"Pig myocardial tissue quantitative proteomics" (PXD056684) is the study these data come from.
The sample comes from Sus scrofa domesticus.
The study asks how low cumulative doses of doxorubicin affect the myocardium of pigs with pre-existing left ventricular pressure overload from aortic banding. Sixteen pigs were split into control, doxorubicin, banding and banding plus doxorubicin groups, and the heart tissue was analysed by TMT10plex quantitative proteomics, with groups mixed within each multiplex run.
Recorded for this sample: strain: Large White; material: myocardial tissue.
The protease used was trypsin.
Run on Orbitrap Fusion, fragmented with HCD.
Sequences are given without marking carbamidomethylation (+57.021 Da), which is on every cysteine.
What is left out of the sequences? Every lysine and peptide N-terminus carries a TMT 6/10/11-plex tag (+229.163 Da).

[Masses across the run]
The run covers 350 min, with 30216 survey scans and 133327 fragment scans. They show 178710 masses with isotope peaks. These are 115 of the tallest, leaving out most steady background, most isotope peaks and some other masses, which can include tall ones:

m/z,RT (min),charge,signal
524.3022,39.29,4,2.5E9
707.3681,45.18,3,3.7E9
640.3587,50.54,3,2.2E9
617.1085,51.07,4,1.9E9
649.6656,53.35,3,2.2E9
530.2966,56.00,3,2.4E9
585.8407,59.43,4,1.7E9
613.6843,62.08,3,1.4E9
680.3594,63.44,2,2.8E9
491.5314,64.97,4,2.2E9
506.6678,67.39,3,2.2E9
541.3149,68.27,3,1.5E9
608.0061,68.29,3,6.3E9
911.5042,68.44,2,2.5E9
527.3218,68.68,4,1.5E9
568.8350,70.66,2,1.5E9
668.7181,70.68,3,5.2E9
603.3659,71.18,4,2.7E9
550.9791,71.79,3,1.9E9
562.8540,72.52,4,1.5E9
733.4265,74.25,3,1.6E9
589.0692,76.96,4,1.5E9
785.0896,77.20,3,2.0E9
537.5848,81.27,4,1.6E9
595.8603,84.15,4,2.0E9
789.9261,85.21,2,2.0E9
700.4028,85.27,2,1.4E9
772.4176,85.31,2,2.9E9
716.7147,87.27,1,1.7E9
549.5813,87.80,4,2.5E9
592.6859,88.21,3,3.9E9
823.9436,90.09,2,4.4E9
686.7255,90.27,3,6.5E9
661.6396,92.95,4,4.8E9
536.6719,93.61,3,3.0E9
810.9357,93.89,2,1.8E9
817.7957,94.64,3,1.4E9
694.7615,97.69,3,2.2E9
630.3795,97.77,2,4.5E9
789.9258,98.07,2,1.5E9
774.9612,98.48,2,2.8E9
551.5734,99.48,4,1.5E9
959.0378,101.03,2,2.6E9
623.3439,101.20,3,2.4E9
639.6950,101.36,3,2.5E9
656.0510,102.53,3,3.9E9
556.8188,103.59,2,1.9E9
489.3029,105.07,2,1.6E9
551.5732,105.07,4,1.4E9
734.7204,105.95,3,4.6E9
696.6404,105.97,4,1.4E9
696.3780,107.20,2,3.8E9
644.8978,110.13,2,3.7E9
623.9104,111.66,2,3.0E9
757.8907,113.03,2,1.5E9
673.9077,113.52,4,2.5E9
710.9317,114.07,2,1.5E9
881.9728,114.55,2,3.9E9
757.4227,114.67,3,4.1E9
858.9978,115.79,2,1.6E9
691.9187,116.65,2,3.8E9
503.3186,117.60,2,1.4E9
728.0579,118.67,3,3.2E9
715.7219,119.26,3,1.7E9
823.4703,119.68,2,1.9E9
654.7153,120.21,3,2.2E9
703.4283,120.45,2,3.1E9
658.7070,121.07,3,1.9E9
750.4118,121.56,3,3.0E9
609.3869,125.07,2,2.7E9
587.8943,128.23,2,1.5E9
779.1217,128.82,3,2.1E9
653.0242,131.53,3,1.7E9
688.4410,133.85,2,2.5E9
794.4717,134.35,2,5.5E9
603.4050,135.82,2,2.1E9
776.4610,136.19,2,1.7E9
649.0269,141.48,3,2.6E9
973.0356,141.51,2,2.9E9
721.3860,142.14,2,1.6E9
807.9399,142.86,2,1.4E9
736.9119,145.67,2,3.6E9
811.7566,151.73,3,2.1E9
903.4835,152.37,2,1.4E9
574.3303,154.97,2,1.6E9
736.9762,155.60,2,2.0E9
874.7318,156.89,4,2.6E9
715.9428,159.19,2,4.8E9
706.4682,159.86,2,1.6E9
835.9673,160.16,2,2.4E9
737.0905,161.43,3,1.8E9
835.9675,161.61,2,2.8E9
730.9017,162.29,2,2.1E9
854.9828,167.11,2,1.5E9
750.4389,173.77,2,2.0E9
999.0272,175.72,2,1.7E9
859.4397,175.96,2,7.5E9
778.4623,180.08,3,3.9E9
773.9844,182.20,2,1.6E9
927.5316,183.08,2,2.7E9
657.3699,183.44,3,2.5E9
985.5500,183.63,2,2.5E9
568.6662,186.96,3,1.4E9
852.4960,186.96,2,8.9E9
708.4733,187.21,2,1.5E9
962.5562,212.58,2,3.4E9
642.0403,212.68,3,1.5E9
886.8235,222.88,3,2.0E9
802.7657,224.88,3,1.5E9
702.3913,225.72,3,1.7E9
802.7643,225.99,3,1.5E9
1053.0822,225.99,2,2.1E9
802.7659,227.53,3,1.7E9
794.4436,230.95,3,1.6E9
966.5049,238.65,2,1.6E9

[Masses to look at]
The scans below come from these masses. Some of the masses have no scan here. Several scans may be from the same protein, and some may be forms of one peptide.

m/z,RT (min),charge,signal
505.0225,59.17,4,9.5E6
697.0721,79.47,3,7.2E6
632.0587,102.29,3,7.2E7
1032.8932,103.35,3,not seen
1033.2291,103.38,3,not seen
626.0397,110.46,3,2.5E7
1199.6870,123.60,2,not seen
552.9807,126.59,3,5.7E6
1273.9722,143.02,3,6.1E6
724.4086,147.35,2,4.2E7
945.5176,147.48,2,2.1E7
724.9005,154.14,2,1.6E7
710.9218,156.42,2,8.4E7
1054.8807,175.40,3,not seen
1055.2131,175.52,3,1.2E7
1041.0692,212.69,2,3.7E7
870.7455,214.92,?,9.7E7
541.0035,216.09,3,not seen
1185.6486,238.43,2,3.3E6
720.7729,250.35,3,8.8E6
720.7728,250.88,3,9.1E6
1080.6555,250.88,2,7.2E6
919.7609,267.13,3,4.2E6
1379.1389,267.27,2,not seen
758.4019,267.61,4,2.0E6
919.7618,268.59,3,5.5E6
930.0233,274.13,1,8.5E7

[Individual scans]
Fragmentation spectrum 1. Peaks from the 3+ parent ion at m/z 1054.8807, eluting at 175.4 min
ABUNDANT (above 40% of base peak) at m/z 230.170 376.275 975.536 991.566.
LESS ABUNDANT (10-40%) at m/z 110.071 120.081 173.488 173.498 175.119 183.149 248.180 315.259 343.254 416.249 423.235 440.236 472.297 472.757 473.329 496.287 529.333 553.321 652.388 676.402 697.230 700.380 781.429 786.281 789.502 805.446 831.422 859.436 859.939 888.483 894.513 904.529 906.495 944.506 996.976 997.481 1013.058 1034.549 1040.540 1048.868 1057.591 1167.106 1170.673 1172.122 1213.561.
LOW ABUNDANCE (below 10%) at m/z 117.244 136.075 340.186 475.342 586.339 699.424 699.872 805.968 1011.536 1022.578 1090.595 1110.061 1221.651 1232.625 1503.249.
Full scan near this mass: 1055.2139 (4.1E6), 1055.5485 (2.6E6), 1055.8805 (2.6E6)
What each peak is: 136.075 = Imm-Y; 175.119 = y1; 230.170 = whole tag; 315.259 = a1; 343.254 = b1; 472.297 = b2; 586.339 = b3; 700.380 = b4; 831.422 = b5; 944.506 = b6; 975.536 = b15^2; 996.976 = y18^2; 997.481 = y18^2+i; 1048.868 = prec-H2O^3; 1057.591 = b7; 1110.061 = y20^2; 1170.673 = b8; 1213.561 = y11
Best match: LENNMLLLPSVRPQDAGTYVCTATNR
Posterior probability: 90%
Next best: -
Protein: Basement membrane-specific heparan sulfate proteoglycan core protein (A0A481BCW8)

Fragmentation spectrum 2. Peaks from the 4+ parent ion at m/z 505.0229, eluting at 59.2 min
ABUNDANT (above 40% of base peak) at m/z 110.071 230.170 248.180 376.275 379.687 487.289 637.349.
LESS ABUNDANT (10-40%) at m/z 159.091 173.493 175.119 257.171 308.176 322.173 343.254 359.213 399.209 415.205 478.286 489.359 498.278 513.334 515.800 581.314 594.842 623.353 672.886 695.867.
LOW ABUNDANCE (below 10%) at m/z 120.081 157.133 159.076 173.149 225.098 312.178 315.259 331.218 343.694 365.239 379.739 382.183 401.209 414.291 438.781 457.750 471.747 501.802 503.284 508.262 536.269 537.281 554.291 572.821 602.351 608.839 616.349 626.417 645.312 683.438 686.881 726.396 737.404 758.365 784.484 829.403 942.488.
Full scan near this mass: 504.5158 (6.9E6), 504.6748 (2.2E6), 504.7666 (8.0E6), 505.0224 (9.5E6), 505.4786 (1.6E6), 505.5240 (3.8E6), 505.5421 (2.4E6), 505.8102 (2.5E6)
What each peak is: 159.091 = Imm-W; 175.119 = y1; 230.170 = whole tag; 401.209 = y13^4; 487.289 = y4; 602.351 = b3
Best match: SVWVWEGESLQAQLR
Posterior probability: 60%
Next best: -
Protein: Probable cytosolic iron-sulfur protein assembly protein CIAO1 (CIAO1, A0A8D1EAG5), if the peptide is right
Apparently also in the isolation window: EFHDAIECTGIHK (4+, m/z 504.52): 376.275 = y1; 513.334 = y2; 626.417 = y3; 683.438 = y4; 758.365 = b4; 784.484 = y5; 829.403 = b5; 942.488 = b6

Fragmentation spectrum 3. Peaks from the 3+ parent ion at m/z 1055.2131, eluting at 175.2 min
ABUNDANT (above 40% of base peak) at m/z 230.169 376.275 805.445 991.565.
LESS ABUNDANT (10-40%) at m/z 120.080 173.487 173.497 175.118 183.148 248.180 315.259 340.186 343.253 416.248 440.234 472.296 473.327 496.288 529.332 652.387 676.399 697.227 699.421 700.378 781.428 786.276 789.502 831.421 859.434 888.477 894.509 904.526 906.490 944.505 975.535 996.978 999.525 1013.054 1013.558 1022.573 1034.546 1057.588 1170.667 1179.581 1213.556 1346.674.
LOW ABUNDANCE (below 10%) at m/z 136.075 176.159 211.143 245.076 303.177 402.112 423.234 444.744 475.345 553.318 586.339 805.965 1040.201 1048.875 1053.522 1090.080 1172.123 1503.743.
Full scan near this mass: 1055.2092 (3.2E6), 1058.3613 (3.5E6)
What each peak is: 136.075 = Imm-Y; 175.118 = y1; 230.169 = whole tag; 315.259 = a1; 343.253 = b1; 472.296 = b2; 586.339 = b3; 700.378 = b4; 831.421 = b5; 944.505 = b6; 975.535 = b15^2; 996.978 = y18^2; 1048.875 = prec-H2O^3; 1053.522 = y19^2; 1057.588 = b7; 1090.080 = b18^2; 1170.667 = b8; 1213.556 = y11
Best match: LENNMLLLPSVRPQDAGTYVCTATNR as its M+1 isotope
Posterior probability: 90%
Next best: -
Protein: Basement membrane-specific heparan sulfate proteoglycan core protein (A0A481BCW8)

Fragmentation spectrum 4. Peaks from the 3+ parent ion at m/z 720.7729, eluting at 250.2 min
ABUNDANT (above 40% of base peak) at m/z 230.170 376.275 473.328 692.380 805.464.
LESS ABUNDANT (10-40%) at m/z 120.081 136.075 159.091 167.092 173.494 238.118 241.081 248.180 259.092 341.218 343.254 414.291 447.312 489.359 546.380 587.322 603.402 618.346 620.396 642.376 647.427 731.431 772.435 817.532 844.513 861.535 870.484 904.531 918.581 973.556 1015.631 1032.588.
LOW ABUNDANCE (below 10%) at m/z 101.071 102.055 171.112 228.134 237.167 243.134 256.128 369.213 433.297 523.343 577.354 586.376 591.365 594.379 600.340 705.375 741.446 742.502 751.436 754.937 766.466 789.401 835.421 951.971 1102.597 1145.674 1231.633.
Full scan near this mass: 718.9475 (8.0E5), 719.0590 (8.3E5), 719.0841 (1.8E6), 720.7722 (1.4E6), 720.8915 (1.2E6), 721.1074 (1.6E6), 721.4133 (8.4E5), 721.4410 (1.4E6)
What each peak is: 101.071 = Imm-Q; 136.075 = Imm-Y; 171.112 = internal-GL; 228.134 = internal-VQ; 230.170 = whole tag; 238.118 = internal-PTG-H2O; 256.128 = internal-PTG; 341.218 = internal-IVQ; 343.254 = b1; 369.213 = internal-LPTG; 376.275 = y1; 414.291 = b2; 489.359 = y2; 546.380 = y3; 577.354 = b3; 647.427 = y4; 692.380 = b4; 742.502 = y5-H2O; 805.464 = b5; 817.532 = y6; 904.531 = b6; 918.581 = y7; 1015.631 = y8; 1032.588 = b7; 1145.674 = b8
Best match: LAYDIVQLPTGLTGIK
Posterior probability: 99%
Next best: -
Protein: Heat shock 70 kDa protein 4 (HSPA4, A0A8D1Y8A4)

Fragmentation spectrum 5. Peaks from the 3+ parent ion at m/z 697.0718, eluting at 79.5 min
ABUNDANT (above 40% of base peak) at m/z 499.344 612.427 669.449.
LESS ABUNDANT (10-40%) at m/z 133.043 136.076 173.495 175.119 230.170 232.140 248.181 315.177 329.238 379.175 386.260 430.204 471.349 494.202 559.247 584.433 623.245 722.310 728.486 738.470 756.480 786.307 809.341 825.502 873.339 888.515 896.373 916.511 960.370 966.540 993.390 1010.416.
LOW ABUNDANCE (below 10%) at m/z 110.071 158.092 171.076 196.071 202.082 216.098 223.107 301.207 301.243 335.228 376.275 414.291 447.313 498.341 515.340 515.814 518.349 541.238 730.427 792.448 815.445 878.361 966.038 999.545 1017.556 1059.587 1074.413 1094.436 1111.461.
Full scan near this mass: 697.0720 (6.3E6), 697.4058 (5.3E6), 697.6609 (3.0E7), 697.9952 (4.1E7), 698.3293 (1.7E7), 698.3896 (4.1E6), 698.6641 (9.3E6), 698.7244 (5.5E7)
What each peak is: 158.092 = y1-NH3; 175.119 = y1; 230.170 = whole tag; 232.140 = y2; 301.207 = b1; 414.291 = b2; 515.340 = b3; 515.814 = y7^2; 730.427 = b5; 825.502 = b6-H2O; 1059.587 = b8
Best match: ALTSQLTDKELAQGR
Posterior probability: 90%
Next best: -
Protein: Malic enzyme (A0A8D1Z6X9)
Apparently also in the isolation window: VGLIGSCTNSSYEDM(+15.99)GR (3+, m/z 697.66): 379.175 = y3; 386.260 = b2; 494.202 = y4; 499.344 = b3; 612.427 = b4; 623.245 = y5; 669.449 = b5; 756.480 = b6; 786.307 = y6; 873.339 = y7; 916.511 = b7; 960.370 = y8; 1017.556 = b8; 1074.413 = y9

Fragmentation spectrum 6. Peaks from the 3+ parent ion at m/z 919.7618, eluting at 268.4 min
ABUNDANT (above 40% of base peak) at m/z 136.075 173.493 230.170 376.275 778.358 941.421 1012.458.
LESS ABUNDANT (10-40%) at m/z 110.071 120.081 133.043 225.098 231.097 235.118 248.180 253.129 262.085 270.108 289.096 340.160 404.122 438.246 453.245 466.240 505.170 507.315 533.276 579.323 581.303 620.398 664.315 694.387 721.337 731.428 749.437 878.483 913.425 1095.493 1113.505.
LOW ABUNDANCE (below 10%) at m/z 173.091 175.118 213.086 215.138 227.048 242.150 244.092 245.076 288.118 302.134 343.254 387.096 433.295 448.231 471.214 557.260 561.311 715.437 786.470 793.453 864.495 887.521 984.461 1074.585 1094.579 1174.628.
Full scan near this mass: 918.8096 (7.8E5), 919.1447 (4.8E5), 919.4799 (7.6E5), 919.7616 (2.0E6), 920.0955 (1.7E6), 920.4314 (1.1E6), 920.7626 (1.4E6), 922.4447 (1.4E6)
What each peak is: 110.071 = Imm-H; 120.081 = Imm-F; 133.043 = Imm-C(cam); 136.075 = Imm-Y; 173.091 = internal-AT; 213.086 = internal-TE-H2O; 225.098 = internal-SH; 230.170 = whole tag; 231.097 = internal-TE; 235.118 = y2-H2O; 242.150 = internal-IGA; 244.092 = internal-QD; 253.129 = y2; 262.085 = internal-TC; 289.096 = internal-CQ; 302.134 = internal-TEA; 340.160 = y3; 404.122 = internal-CQD; 453.245 = y4; 505.170 = internal-TCQD; 533.276 = b3; 581.303 = y6; 664.315 = b4; 694.387 = y7; 721.337 = b5; 778.358 = b6; 793.453 = y8; 864.495 = y9; 913.425 = a7; 941.421 = b7; 984.461 = a8; 1012.458 = b8; 1094.579 = y11; 1095.493 = b9-H2O; 1113.505 = b9
Best match: TSDMGGYATCQDFTEAVIGALSHP
Posterior probability: 99%
Next best: -
Protein: Isocitrate dehydrogenase [NAD] subunit beta, mitochondrial (Fragments) (IDH3B, P56472)

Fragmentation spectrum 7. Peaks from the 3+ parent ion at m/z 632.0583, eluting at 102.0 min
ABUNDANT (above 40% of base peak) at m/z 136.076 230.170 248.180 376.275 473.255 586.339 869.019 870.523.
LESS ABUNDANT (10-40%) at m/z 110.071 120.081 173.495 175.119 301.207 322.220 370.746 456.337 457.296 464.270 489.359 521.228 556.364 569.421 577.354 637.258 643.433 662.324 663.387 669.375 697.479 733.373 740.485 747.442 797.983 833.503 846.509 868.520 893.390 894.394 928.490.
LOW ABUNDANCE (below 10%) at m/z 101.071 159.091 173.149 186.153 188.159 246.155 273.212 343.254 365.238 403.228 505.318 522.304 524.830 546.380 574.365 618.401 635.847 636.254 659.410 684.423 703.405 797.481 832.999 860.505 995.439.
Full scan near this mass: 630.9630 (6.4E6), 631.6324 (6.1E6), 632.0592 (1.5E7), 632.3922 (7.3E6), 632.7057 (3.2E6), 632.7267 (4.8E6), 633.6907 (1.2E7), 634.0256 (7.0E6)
What each peak is: 136.076 = Imm-Y; 230.170 = whole tag; 273.212 = a1; 301.207 = b1; 376.275 = y1; 464.270 = b2; 489.359 = y2; 524.830 = b5^2; 574.365 = b6^2; 577.354 = b3; 618.401 = y3; 659.410 = y7^2; 703.405 = b8^2; 747.442 = y4; 797.481 = y9^2; 797.983 = y9^2+i; 846.509 = y5
Best match: AYINKVEELK
Posterior probability: 99%
Next best: -
Protein: Acyl-CoA-binding protein (DBI, P12026)
Apparently also in the isolation window: AGVVQEDVQPPGLK (3+, m/z 632.37): 457.296 = b3; 546.380 = y3; 556.364 = b4; 643.433 = y4; 684.423 = b5; 740.485 = y5; 928.490 = b7

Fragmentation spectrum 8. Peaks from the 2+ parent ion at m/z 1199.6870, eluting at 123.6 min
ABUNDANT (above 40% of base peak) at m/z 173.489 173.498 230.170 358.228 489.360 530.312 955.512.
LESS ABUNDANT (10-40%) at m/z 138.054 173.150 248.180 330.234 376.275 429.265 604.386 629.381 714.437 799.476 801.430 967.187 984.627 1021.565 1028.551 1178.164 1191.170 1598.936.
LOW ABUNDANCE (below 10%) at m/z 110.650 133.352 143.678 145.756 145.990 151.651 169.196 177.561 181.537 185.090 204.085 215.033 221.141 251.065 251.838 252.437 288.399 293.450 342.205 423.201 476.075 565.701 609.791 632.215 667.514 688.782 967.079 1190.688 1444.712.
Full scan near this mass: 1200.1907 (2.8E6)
What each peak is: 230.170 = whole tag; 330.234 = a1; 342.205 = internal-ILD; 358.228 = b1; 376.275 = y1; 429.265 = b2; 489.360 = y2; 530.312 = b3; 604.386 = y3; 629.381 = b4; 799.476 = y12^2; 801.430 = b6; 955.512 = b16^2; 984.627 = y7; 1028.551 = b8; 1190.688 = prec-H2O^2; 1191.170 = prec-NH3^2
Best match: QATVGDINTERPGILDLK
Posterior probability: 99%
Next best: -
Protein: Acyl-CoA-binding protein (DBI, P12026)

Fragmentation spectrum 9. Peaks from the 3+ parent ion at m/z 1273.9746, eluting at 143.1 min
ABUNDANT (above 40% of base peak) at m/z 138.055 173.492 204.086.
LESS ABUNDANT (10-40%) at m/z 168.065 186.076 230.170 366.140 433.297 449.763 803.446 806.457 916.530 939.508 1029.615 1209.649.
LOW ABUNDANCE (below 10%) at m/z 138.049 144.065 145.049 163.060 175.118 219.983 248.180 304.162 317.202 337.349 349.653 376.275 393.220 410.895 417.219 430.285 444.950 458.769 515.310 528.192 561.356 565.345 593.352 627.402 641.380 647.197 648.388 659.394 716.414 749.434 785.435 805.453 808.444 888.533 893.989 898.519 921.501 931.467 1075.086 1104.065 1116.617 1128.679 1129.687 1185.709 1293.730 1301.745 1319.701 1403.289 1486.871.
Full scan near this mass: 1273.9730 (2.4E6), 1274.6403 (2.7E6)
What each peak is: 138.055 = ox HexNAc fragment; 144.065 = ox HexNAc fragment; 168.065 = ox HexNAc-2H2O; 186.076 = ox HexNAc-H2O; 204.086 = ox HexNAc; 230.170 = whole tag; 317.202 = b1; 366.140 = ox HexHexNAc; 376.275 = y1; 430.285 = b2; 433.297 = y2; 528.192 = ox Hex2HexNAc; 561.356 = y3; 641.380 = b4-H2O; 648.388 = y4; 659.394 = b4; 716.414 = b5; 749.434 = y5; 785.435 = b6-H2O; 803.446 = b6; 806.457 = y6; 888.533 = a7; 898.519 = b7-H2O; 916.530 = b7; 1029.615 = b8; 1116.617 = y9; 1128.679 = b9; 1129.687 = b9+i; 1185.709 = b10; 1301.745 = Y0^2; 1403.289 = Y1^2; 1486.871 = b13
Best match: SLTQGSLIVGSLTPVN(+1216.42)GTSQGK as its M+1 isotope
Posterior probability: 90%
Next best: -
Protein: Basement membrane-specific heparan sulfate proteoglycan core protein (A0A481BCW8)

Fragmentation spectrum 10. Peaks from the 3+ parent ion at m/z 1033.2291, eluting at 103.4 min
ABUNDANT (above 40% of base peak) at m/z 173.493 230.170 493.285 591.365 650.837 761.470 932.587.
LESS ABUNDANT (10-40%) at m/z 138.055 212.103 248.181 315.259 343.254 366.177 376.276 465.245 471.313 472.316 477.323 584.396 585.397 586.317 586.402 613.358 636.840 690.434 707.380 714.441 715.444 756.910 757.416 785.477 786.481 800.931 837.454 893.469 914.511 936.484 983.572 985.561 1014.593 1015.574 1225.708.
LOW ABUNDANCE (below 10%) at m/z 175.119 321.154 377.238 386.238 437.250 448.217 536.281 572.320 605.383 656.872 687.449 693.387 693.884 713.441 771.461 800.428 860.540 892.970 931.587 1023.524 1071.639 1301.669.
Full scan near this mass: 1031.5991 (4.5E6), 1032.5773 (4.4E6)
What each peak is: 212.103 = internal-PN; 230.170 = whole tag; 366.177 = internal-PGPN; 376.276 = y1; 386.238 = b5^2; 465.245 = internal-PGPNV; 477.323 = y2; 493.285 = b7^2; 536.281 = internal-PGPNVA; 586.317 = b9^2; 591.365 = y3; 613.358 = y10^2; 650.837 = b10^2; 656.872 = y11^2; 690.434 = y4; 707.380 = b11^2; 756.910 = b12^2; 757.416 = b12^2+i; 761.470 = y5; 771.461 = b5; 800.428 = b13^2; 800.931 = b13^2+i; 860.540 = y6; 892.970 = b15^2; 893.469 = b15^2+i; 936.484 = b16^2; 985.561 = b7; 1071.639 = y8; 1225.708 = y10; 1301.669 = b24-H2O^2
Best match: RGSIQVDGEELVSGQSPGPNVAVNTK as its M+1 isotope
Posterior probability: 99%
Next best: -
Protein: Basement membrane-specific heparan sulfate proteoglycan core protein (A0A481BCW8)

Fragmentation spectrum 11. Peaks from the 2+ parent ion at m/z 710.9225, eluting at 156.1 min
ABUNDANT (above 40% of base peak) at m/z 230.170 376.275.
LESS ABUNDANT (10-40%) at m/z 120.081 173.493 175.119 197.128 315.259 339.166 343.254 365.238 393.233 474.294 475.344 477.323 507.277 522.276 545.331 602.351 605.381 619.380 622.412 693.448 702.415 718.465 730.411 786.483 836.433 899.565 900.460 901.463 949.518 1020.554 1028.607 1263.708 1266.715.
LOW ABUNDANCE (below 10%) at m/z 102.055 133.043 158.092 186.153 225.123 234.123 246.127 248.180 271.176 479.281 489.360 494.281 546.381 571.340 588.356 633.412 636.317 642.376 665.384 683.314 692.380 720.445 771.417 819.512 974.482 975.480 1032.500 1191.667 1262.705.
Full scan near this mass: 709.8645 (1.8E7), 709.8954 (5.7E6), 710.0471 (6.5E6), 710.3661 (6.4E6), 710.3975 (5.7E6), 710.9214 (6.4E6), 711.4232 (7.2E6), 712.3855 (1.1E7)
What each peak is: 102.055 = Imm-E; 158.092 = y1-NH3; 175.119 = y1; 230.170 = whole tag; 271.176 = y2-NH3; 393.233 = b1; 494.281 = a2; 522.276 = b2; 692.380 = b4; 786.483 = y8; 836.433 = b6; 899.565 = y9; 949.518 = b7; 1020.554 = b8; 1028.607 = y10
Best match: YELGSGLAILR
Posterior probability: 99%
Next best: -
Protein: Basement membrane-specific heparan sulfate proteoglycan core protein (A0A481BCW8)

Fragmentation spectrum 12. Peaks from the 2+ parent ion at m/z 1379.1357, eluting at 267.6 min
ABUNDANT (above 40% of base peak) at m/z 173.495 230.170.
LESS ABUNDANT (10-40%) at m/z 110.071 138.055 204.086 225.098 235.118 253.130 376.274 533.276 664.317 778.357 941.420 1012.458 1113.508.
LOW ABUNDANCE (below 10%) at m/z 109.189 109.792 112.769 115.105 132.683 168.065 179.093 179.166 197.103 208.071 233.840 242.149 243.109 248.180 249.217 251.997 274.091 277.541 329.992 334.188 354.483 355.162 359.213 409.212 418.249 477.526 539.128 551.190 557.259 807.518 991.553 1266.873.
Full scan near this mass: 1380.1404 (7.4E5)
The same neutral mass as scan 6, in a different charge state. The peaks in common include that scan's b3, b4, b6, b7, b8, b9 and y2.
What each peak is: 110.071 = Imm-H; 230.170 = whole tag; 235.118 = y2-H2O; 242.149 = internal-IGA; 253.130 = y2; 418.249 = b2; 533.276 = b3; 551.190 = internal-CQDF; 664.317 = b4; 778.357 = b6; 941.420 = b7; 1012.458 = b8; 1113.508 = b9
Best match: TSDMGGYATCQDFTEAVIGALSHP
Posterior probability: 90%
Next best: -
Protein: Isocitrate dehydrogenase [NAD] subunit beta, mitochondrial (Fragments) (IDH3B, P56472)

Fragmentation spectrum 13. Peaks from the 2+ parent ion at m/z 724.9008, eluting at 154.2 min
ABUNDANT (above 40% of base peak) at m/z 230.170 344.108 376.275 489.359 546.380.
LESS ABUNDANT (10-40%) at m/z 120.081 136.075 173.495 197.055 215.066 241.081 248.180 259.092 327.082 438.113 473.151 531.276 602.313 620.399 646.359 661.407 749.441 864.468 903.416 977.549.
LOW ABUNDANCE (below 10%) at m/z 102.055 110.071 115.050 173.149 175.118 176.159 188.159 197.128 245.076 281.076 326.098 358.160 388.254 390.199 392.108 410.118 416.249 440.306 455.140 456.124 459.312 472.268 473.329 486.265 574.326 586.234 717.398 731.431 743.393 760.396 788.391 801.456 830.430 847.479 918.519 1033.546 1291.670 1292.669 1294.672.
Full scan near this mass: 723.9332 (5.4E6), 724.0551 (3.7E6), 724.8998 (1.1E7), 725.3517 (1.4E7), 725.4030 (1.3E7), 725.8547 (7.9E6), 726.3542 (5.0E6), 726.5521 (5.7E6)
What each peak is: 230.170 = whole tag; 376.275 = y1; 388.254 = a1; 416.249 = b1; 489.359 = y2; 531.276 = b2; 546.380 = y3; 602.313 = b3; 661.407 = y4; 760.396 = a4; 788.391 = b4; 847.479 = y5; 903.416 = b5; 918.519 = y6; 1033.546 = y7
Best match: WDAWN(+0.98)GLK
Posterior probability: 99%
Next best: -
Protein: Acyl-CoA-binding protein (DBI, P12026)

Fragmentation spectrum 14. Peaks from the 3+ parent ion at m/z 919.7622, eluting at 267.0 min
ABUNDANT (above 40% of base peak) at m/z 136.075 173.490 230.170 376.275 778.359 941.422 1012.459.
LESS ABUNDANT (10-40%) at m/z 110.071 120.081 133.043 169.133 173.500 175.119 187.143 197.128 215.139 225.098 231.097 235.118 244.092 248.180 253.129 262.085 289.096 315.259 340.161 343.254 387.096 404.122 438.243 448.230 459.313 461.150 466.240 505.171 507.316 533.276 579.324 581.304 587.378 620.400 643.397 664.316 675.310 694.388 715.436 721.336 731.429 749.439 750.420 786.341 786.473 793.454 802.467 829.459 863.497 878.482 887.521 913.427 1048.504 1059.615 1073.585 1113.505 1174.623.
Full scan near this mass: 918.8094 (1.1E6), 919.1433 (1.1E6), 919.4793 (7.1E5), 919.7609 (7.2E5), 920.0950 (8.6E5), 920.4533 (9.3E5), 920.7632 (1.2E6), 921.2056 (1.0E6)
Same precursor as scan 6. The peaks in common include that scan's b7, b8, b9, y2, y3, y6, y7 and y8.
What each peak is: 110.071 = Imm-H; 120.081 = Imm-F; 133.043 = Imm-C(cam); 136.075 = Imm-Y; 230.170 = whole tag; 235.118 = y2-H2O; 253.129 = y2; 340.161 = y3; 404.122 = internal-CQD; 505.171 = internal-TCQD; 533.276 = b3; 581.304 = y6; 664.316 = b4; 694.388 = y7; 721.336 = b5; 778.359 = b6; 793.454 = y8; 913.427 = a7; 941.422 = b7; 1012.459 = b8; 1113.505 = b9
Best match: TSDMGGYATCQDFTEAVIGALSHP
Posterior probability: 99%
Next best: -
Protein: Isocitrate dehydrogenase [NAD] subunit beta, mitochondrial (Fragments) (IDH3B, P56472)

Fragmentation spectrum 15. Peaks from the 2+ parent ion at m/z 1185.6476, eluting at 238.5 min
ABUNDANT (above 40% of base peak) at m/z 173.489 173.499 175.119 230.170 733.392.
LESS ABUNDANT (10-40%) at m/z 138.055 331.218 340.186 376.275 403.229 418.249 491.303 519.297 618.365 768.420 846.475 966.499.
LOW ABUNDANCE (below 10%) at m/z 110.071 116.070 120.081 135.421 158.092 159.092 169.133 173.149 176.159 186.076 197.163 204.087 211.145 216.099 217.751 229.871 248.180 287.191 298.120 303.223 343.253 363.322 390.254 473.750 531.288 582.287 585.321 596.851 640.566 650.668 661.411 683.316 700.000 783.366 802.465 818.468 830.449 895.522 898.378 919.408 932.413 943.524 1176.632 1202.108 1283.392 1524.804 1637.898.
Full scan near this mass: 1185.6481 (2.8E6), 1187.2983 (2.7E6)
What each peak is: 158.092 = y1-NH3; 159.092 = Imm-W; 175.119 = y1; 211.145 = internal-LP; 230.170 = whole tag; 303.223 = a1; 331.218 = b1; 340.186 = internal-PIE; 390.254 = a2; 403.229 = y3; 418.249 = b2; 491.303 = a3; 519.297 = b3; 531.288 = y4; 582.287 = internal-PIENQ; 618.365 = b4; 733.392 = b5; 830.449 = y6; 846.475 = b6; 943.524 = b7; 1176.632 = prec-H2O^2; 1524.804 = y12; 1637.898 = y13
Best match: TSTVDLPIENQLLWQIDR
Posterior probability: 99%
Next best: -
Protein: Heat shock 70 kDa protein 4 (HSPA4, A0A8D1Y8A4)

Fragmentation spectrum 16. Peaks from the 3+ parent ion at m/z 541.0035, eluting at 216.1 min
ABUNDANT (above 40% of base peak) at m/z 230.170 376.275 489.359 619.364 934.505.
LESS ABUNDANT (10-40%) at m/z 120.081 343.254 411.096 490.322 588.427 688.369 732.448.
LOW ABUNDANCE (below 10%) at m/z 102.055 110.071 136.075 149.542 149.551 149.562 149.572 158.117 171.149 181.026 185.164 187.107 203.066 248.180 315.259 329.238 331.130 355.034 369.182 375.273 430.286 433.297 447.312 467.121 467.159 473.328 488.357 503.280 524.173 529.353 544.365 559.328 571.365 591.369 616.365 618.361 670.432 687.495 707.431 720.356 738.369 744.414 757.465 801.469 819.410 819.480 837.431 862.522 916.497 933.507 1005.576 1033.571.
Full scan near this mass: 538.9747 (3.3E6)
What each peak is: 102.055 = Imm-E; 120.081 = Imm-F; 203.066 = internal-SD; 230.170 = whole tag; 315.259 = a1; 343.254 = b1; 376.275 = y1; 489.359 = y2; 490.322 = b2; 588.427 = y3; 591.369 = a3; 619.364 = b3; 687.495 = y4; 732.448 = b4; 801.469 = b5-H2O; 819.480 = b5; 916.497 = b6-H2O; 934.505 = b6; 1005.576 = a7; 1033.571 = b7
Best match: LFEISDVVIK
Posterior probability: 99%
Next best: -
Protein: Phenylalanine--tRNA ligase beta subunit (FARSB, A0A8D0RCC4)

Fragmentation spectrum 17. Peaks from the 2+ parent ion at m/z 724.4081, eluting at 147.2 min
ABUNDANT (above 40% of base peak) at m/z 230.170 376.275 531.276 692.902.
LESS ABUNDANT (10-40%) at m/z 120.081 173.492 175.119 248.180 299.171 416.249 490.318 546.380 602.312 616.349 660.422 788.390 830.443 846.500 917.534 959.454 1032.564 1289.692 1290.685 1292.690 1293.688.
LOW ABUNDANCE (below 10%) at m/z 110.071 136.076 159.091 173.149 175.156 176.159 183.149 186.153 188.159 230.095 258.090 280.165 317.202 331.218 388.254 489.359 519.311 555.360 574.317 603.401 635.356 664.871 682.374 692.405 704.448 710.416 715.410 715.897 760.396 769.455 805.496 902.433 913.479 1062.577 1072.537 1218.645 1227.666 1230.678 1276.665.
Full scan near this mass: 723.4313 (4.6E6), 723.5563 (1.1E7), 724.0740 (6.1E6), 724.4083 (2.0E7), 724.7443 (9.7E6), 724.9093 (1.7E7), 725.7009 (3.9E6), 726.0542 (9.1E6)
Against scan 13, the neutral mass is about 0.99 Da lighter. The peaks in common include that scan's b1, b2, b3, b4, y1, y2 and y3. Moved by the same mass: scan 13's b5 to 902.433, y4 to 660.422, y5 to 846.500, y6 to 917.534, y7 to 1032.564.
What each peak is: 159.091 = Imm-W; 230.170 = whole tag; 376.275 = y1; 388.254 = a1; 416.249 = b1; 489.359 = y2; 531.276 = b2; 546.380 = y3; 574.317 = a3; 602.312 = b3; 660.422 = y4; 715.897 = prec-NH3^2; 760.396 = a4; 788.390 = b4; 846.500 = y5; 902.433 = b5; 917.534 = y6; 959.454 = b6; 1032.564 = y7; 1072.537 = b7
Best match: WDAWNGLK
Posterior probability: 99%
Next best: -
Protein: Acyl-CoA-binding protein (DBI, P12026)

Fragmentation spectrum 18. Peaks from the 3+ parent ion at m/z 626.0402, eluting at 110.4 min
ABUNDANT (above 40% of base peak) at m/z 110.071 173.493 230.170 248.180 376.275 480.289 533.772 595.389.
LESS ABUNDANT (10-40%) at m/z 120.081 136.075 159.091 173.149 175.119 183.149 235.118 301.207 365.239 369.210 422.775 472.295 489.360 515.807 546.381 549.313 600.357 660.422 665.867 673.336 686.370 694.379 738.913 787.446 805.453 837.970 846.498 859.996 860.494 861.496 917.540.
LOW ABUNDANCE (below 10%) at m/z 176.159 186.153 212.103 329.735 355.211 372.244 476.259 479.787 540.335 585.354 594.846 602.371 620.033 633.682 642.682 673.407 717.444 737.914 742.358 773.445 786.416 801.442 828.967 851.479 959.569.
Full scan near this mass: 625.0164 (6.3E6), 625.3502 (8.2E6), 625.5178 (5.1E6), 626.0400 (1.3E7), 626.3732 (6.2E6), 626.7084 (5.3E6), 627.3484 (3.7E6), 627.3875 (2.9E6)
Relative to scan 17, the neutral mass is about 428.30 Da heavier. Recurring here: that scan's y1, y2, y3, y4, y5 and y6. Moved by the same mass: scan 17's b2 to 959.569 (b4 here).
What each peak is: 159.091 = Imm-W; 230.170 = whole tag; 301.207 = b1; 329.735 = b2^2; 376.275 = y1; 422.775 = b3^2; 480.289 = b4^2; 489.360 = y2; 515.807 = b5^2; 546.381 = y3; 620.033 = prec-H2O^3; 660.422 = y4; 665.867 = b7^2; 694.379 = b8^2; 846.498 = y5; 917.540 = y6; 959.569 = b4
Best match: AKWDAWNGLK
Posterior probability: 99%
Next best: -
Protein: Acyl-CoA-binding protein (DBI, P12026)

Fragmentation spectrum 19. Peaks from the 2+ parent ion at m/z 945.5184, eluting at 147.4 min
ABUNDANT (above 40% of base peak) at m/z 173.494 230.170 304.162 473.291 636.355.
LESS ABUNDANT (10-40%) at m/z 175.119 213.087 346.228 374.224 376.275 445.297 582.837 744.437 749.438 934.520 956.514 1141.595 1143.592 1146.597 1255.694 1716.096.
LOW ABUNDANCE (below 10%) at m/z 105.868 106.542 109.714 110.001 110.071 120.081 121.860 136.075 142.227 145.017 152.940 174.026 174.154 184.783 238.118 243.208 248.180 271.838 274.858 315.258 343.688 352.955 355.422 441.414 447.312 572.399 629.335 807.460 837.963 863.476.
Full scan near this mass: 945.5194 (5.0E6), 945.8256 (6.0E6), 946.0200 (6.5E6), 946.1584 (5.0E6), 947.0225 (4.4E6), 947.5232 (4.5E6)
What each peak is: 136.075 = Imm-Y; 175.119 = y1; 213.087 = internal-PD; 230.170 = whole tag; 346.228 = a2; 374.224 = b2; 445.297 = a3; 473.291 = b3; 636.355 = b4; 744.437 = y8; 749.438 = b5; 863.476 = b7; 934.520 = b8; 956.514 = y10; 1141.595 = y13; 1146.597 = b10
Best match: GSVYIGGAPDVAALTGGR
Posterior probability: 90%
Next best: -
Protein: Basement membrane-specific heparan sulfate proteoglycan core protein (A0A481BCW8)

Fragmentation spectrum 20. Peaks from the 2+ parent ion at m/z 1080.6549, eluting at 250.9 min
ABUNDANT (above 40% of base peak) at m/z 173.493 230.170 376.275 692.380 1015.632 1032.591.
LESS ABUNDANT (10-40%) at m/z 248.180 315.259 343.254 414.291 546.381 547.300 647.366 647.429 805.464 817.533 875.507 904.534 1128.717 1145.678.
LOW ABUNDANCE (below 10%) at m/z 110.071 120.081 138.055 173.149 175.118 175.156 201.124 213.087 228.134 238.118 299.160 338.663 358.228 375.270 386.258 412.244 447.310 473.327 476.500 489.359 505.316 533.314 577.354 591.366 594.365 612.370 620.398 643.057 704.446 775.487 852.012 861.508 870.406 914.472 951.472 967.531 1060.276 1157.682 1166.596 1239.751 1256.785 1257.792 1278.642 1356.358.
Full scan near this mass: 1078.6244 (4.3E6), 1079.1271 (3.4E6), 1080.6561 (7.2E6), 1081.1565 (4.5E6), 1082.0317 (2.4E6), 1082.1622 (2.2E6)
Same neutral mass as scan 4, at another charge. Shared peaks include that scan's b7, b8, y1, y2, y3, y4, y6 and y8.
What each peak is: 228.134 = internal-VQ; 230.170 = whole tag; 315.259 = a1; 343.254 = b1; 376.275 = y1; 414.291 = b2; 489.359 = y2; 546.381 = y3; 577.354 = b3; 647.429 = y4; 692.380 = b4; 805.464 = b5; 817.533 = y6; 904.534 = b6; 1015.632 = y8; 1032.591 = b7; 1128.717 = y9; 1145.678 = b8; 1239.751 = y10-NH3; 1256.785 = y10; 1257.792 = y10+i
Best match: LAYDIVQLPTGLTGIK
Posterior probability: 99%
Next best: -
Protein: Heat shock 70 kDa protein 4 (HSPA4, A0A8D1Y8A4)

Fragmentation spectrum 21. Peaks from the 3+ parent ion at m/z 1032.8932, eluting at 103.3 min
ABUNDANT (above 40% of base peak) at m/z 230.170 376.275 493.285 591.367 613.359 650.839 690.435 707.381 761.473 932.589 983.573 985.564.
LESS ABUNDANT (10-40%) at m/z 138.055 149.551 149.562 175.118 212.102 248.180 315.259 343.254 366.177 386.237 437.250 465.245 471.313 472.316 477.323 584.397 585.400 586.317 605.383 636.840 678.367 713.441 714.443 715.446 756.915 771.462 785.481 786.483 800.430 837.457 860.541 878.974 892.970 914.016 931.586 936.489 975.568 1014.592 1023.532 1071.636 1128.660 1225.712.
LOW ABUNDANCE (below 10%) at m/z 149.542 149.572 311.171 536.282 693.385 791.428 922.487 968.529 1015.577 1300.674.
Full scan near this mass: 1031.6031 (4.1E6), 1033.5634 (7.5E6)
What each peak is: 212.102 = internal-PN; 230.170 = whole tag; 311.171 = internal-PNV; 366.177 = internal-PGPN; 376.275 = y1; 386.237 = b5^2; 465.245 = internal-PGPNV; 477.323 = y2; 493.285 = b7^2; 536.282 = internal-PGPNVA; 586.317 = b9^2; 591.367 = y3; 613.359 = y10^2; 650.839 = b10^2; 690.435 = y4; 707.381 = b11^2; 756.915 = b12^2; 761.473 = y5; 771.462 = b5; 791.428 = b13-H2O^2; 800.430 = b13^2; 860.541 = y6; 892.970 = b15^2; 936.489 = b16^2; 968.529 = b7-NH3; 985.564 = b7; 1071.636 = y8; 1128.660 = y9; 1225.712 = y10; 1300.674 = b10
Best match: RGSIQVDGEELVSGQSPGPNVAVNTK
Posterior probability: 99%
Next best: -
Protein: Basement membrane-specific heparan sulfate proteoglycan core protein (A0A481BCW8)

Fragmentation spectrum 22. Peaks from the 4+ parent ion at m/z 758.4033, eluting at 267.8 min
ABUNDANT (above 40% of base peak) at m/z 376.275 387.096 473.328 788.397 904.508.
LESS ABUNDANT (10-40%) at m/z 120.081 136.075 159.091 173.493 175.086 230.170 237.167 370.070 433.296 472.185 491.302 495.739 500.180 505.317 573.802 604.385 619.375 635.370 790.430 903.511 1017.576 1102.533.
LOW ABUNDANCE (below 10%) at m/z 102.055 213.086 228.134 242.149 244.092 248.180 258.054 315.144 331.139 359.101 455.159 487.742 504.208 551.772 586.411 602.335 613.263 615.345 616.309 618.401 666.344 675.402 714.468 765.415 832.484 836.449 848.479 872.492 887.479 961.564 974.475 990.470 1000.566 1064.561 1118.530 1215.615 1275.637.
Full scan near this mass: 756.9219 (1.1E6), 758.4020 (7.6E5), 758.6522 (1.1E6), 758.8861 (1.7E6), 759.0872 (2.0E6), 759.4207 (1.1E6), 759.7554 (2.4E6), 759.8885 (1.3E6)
What each peak is: 102.055 = Imm-E; 120.081 = Imm-F; 136.075 = Imm-Y; 228.134 = internal-LGG; 230.170 = whole tag; 237.167 = y2^2; 242.149 = internal-GAI; 376.275 = y1; 473.328 = y2; 504.208 = internal-PDYGA; 586.411 = y3; 675.402 = b4; 714.468 = y5; 790.430 = b5; 903.511 = b6; 1275.637 = b9
Best match: FQGLDLNEELYLGGYPDYGAIPK
Posterior probability: 90%
Next best: -
Protein: Basement membrane-specific heparan sulfate proteoglycan core protein (A0A481BCW8)

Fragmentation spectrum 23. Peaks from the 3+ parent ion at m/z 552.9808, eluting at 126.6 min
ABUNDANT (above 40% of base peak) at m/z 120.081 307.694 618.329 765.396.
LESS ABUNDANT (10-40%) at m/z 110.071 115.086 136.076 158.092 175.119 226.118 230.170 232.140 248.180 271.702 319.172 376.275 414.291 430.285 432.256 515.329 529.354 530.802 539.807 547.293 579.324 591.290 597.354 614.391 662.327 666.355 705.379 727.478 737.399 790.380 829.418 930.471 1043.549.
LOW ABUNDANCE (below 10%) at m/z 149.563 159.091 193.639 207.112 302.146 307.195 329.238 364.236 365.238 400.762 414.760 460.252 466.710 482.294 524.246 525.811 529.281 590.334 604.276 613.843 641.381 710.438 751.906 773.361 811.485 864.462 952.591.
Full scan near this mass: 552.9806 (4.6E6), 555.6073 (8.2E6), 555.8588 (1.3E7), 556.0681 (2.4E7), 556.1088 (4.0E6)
What each peak is: 120.081 = Imm-F; 136.076 = Imm-Y; 158.092 = y1-NH3; 175.119 = y1; 193.639 = b1^2; 230.170 = whole tag; 302.146 = y3-NH3; 307.694 = b3^2; 319.172 = y3; 364.236 = b4^2; 414.760 = b5^2; 432.256 = y4; 530.802 = b7-H2O^2; 539.807 = b7^2; 579.324 = y5; 597.354 = b3-NH3; 666.355 = y6; 710.438 = b4-NH3; 811.485 = b5-NH3; 829.418 = y7; 930.471 = y8; 1043.549 = y9
Best match: RLDLTYSFLGSR
Posterior probability: 99%
Next best: -
Protein: Basement membrane-specific heparan sulfate proteoglycan core protein (A0A481BCW8)
Apparently also in the isolation window: ESTAFVQAMVEGR (3+, m/z 551.95): 232.140 = y2; 460.252 = y4; 547.293 = b3; 591.290 = y5; 618.329 = b4; 662.327 = y6; 765.396 = b5; 864.462 = b6

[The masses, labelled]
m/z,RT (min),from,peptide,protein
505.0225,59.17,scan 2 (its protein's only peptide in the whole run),SVWVWEGESLQAQLR (uncertain),"CIAO1, if the peptide is right (rests on one peptide)"
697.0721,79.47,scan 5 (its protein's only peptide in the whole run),ALTSQLTDKELAQGR,Malic enzyme (A0A8D1Z6X9) (rests on one peptide)
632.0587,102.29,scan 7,AYINKVEELK,DBI
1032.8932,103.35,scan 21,RGSIQVDGEELVSGQSPGPNVAVNTK,Basement membrane-specific heparan sulfate proteoglycan core protein (A0A481BCW8)
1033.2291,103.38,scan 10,RGSIQVDGEELVSGQSPGPNVAVNTK as its M+1 isotope,Basement membrane-specific heparan sulfate proteoglycan core protein (A0A481BCW8)
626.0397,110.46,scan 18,AKWDAWNGLK,DBI
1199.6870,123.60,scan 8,QATVGDINTERPGILDLK,DBI
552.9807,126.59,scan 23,RLDLTYSFLGSR,Basement membrane-specific heparan sulfate proteoglycan core protein (A0A481BCW8)
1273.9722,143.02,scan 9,SLTQGSLIVGSLTPVN(+1216.42)GTSQGK as its M+1 isotope,Basement membrane-specific heparan sulfate proteoglycan core protein (A0A481BCW8)
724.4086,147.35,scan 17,WDAWNGLK,DBI
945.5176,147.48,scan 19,GSVYIGGAPDVAALTGGR,Basement membrane-specific heparan sulfate proteoglycan core protein (A0A481BCW8)
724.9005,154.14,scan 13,WDAWN(+0.98)GLK,DBI
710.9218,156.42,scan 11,YELGSGLAILR,Basement membrane-specific heparan sulfate proteoglycan core protein (A0A481BCW8)
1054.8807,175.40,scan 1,LENNMLLLPSVRPQDAGTYVCTATNR,Basement membrane-specific heparan sulfate proteoglycan core protein (A0A481BCW8)
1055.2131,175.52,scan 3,LENNMLLLPSVRPQDAGTYVCTATNR as its M+1 isotope,Basement membrane-specific heparan sulfate proteoglycan core protein (A0A481BCW8)
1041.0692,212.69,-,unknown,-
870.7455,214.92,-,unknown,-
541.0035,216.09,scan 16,LFEISDVVIK,FARSB
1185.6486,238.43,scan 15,TSTVDLPIENQLLWQIDR,HSPA4
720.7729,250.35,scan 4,LAYDIVQLPTGLTGIK,HSPA4
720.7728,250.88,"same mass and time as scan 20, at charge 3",LAYDIVQLPTGLTGIK,HSPA4
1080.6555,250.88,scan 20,LAYDIVQLPTGLTGIK,HSPA4
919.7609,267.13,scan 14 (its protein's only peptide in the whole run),TSDMGGYATCQDFTEAVIGALSHP,IDH3B (rests on one peptide)
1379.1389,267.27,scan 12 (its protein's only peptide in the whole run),TSDMGGYATCQDFTEAVIGALSHP,IDH3B (rests on one peptide)
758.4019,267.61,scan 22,FQGLDLNEELYLGGYPDYGAIPK,Basement membrane-specific heparan sulfate proteoglycan core protein (A0A481BCW8)
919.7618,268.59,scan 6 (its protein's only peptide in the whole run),TSDMGGYATCQDFTEAVIGALSHP,IDH3B (rests on one peptide)
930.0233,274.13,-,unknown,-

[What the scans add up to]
- Scans 1, 3, 9, 10, 11, 19, 21, 22 and 23: 7 peptides of Basement membrane-specific heparan sulfate proteoglycan core protein (A0A481BCW8). These scans cover residues 3633-3658, 3777-3821, 4005-4015, 4098-4109 and 4316-4359 of its 4403 residues.
- Scans 4, 15 and 20: 2 peptides of Heat shock 70 kDa protein 4 (HSPA4, A0A8D1Y8A4). These scans cover residues 87-102 and 574-591 of its 848 residues.
- Scans 7, 8, 13, 17 and 18: 4 peptides of Acyl-CoA-binding protein (DBI, P12026). These scans cover residues 34-51, 54-63 and 73-82 of its 87 residues.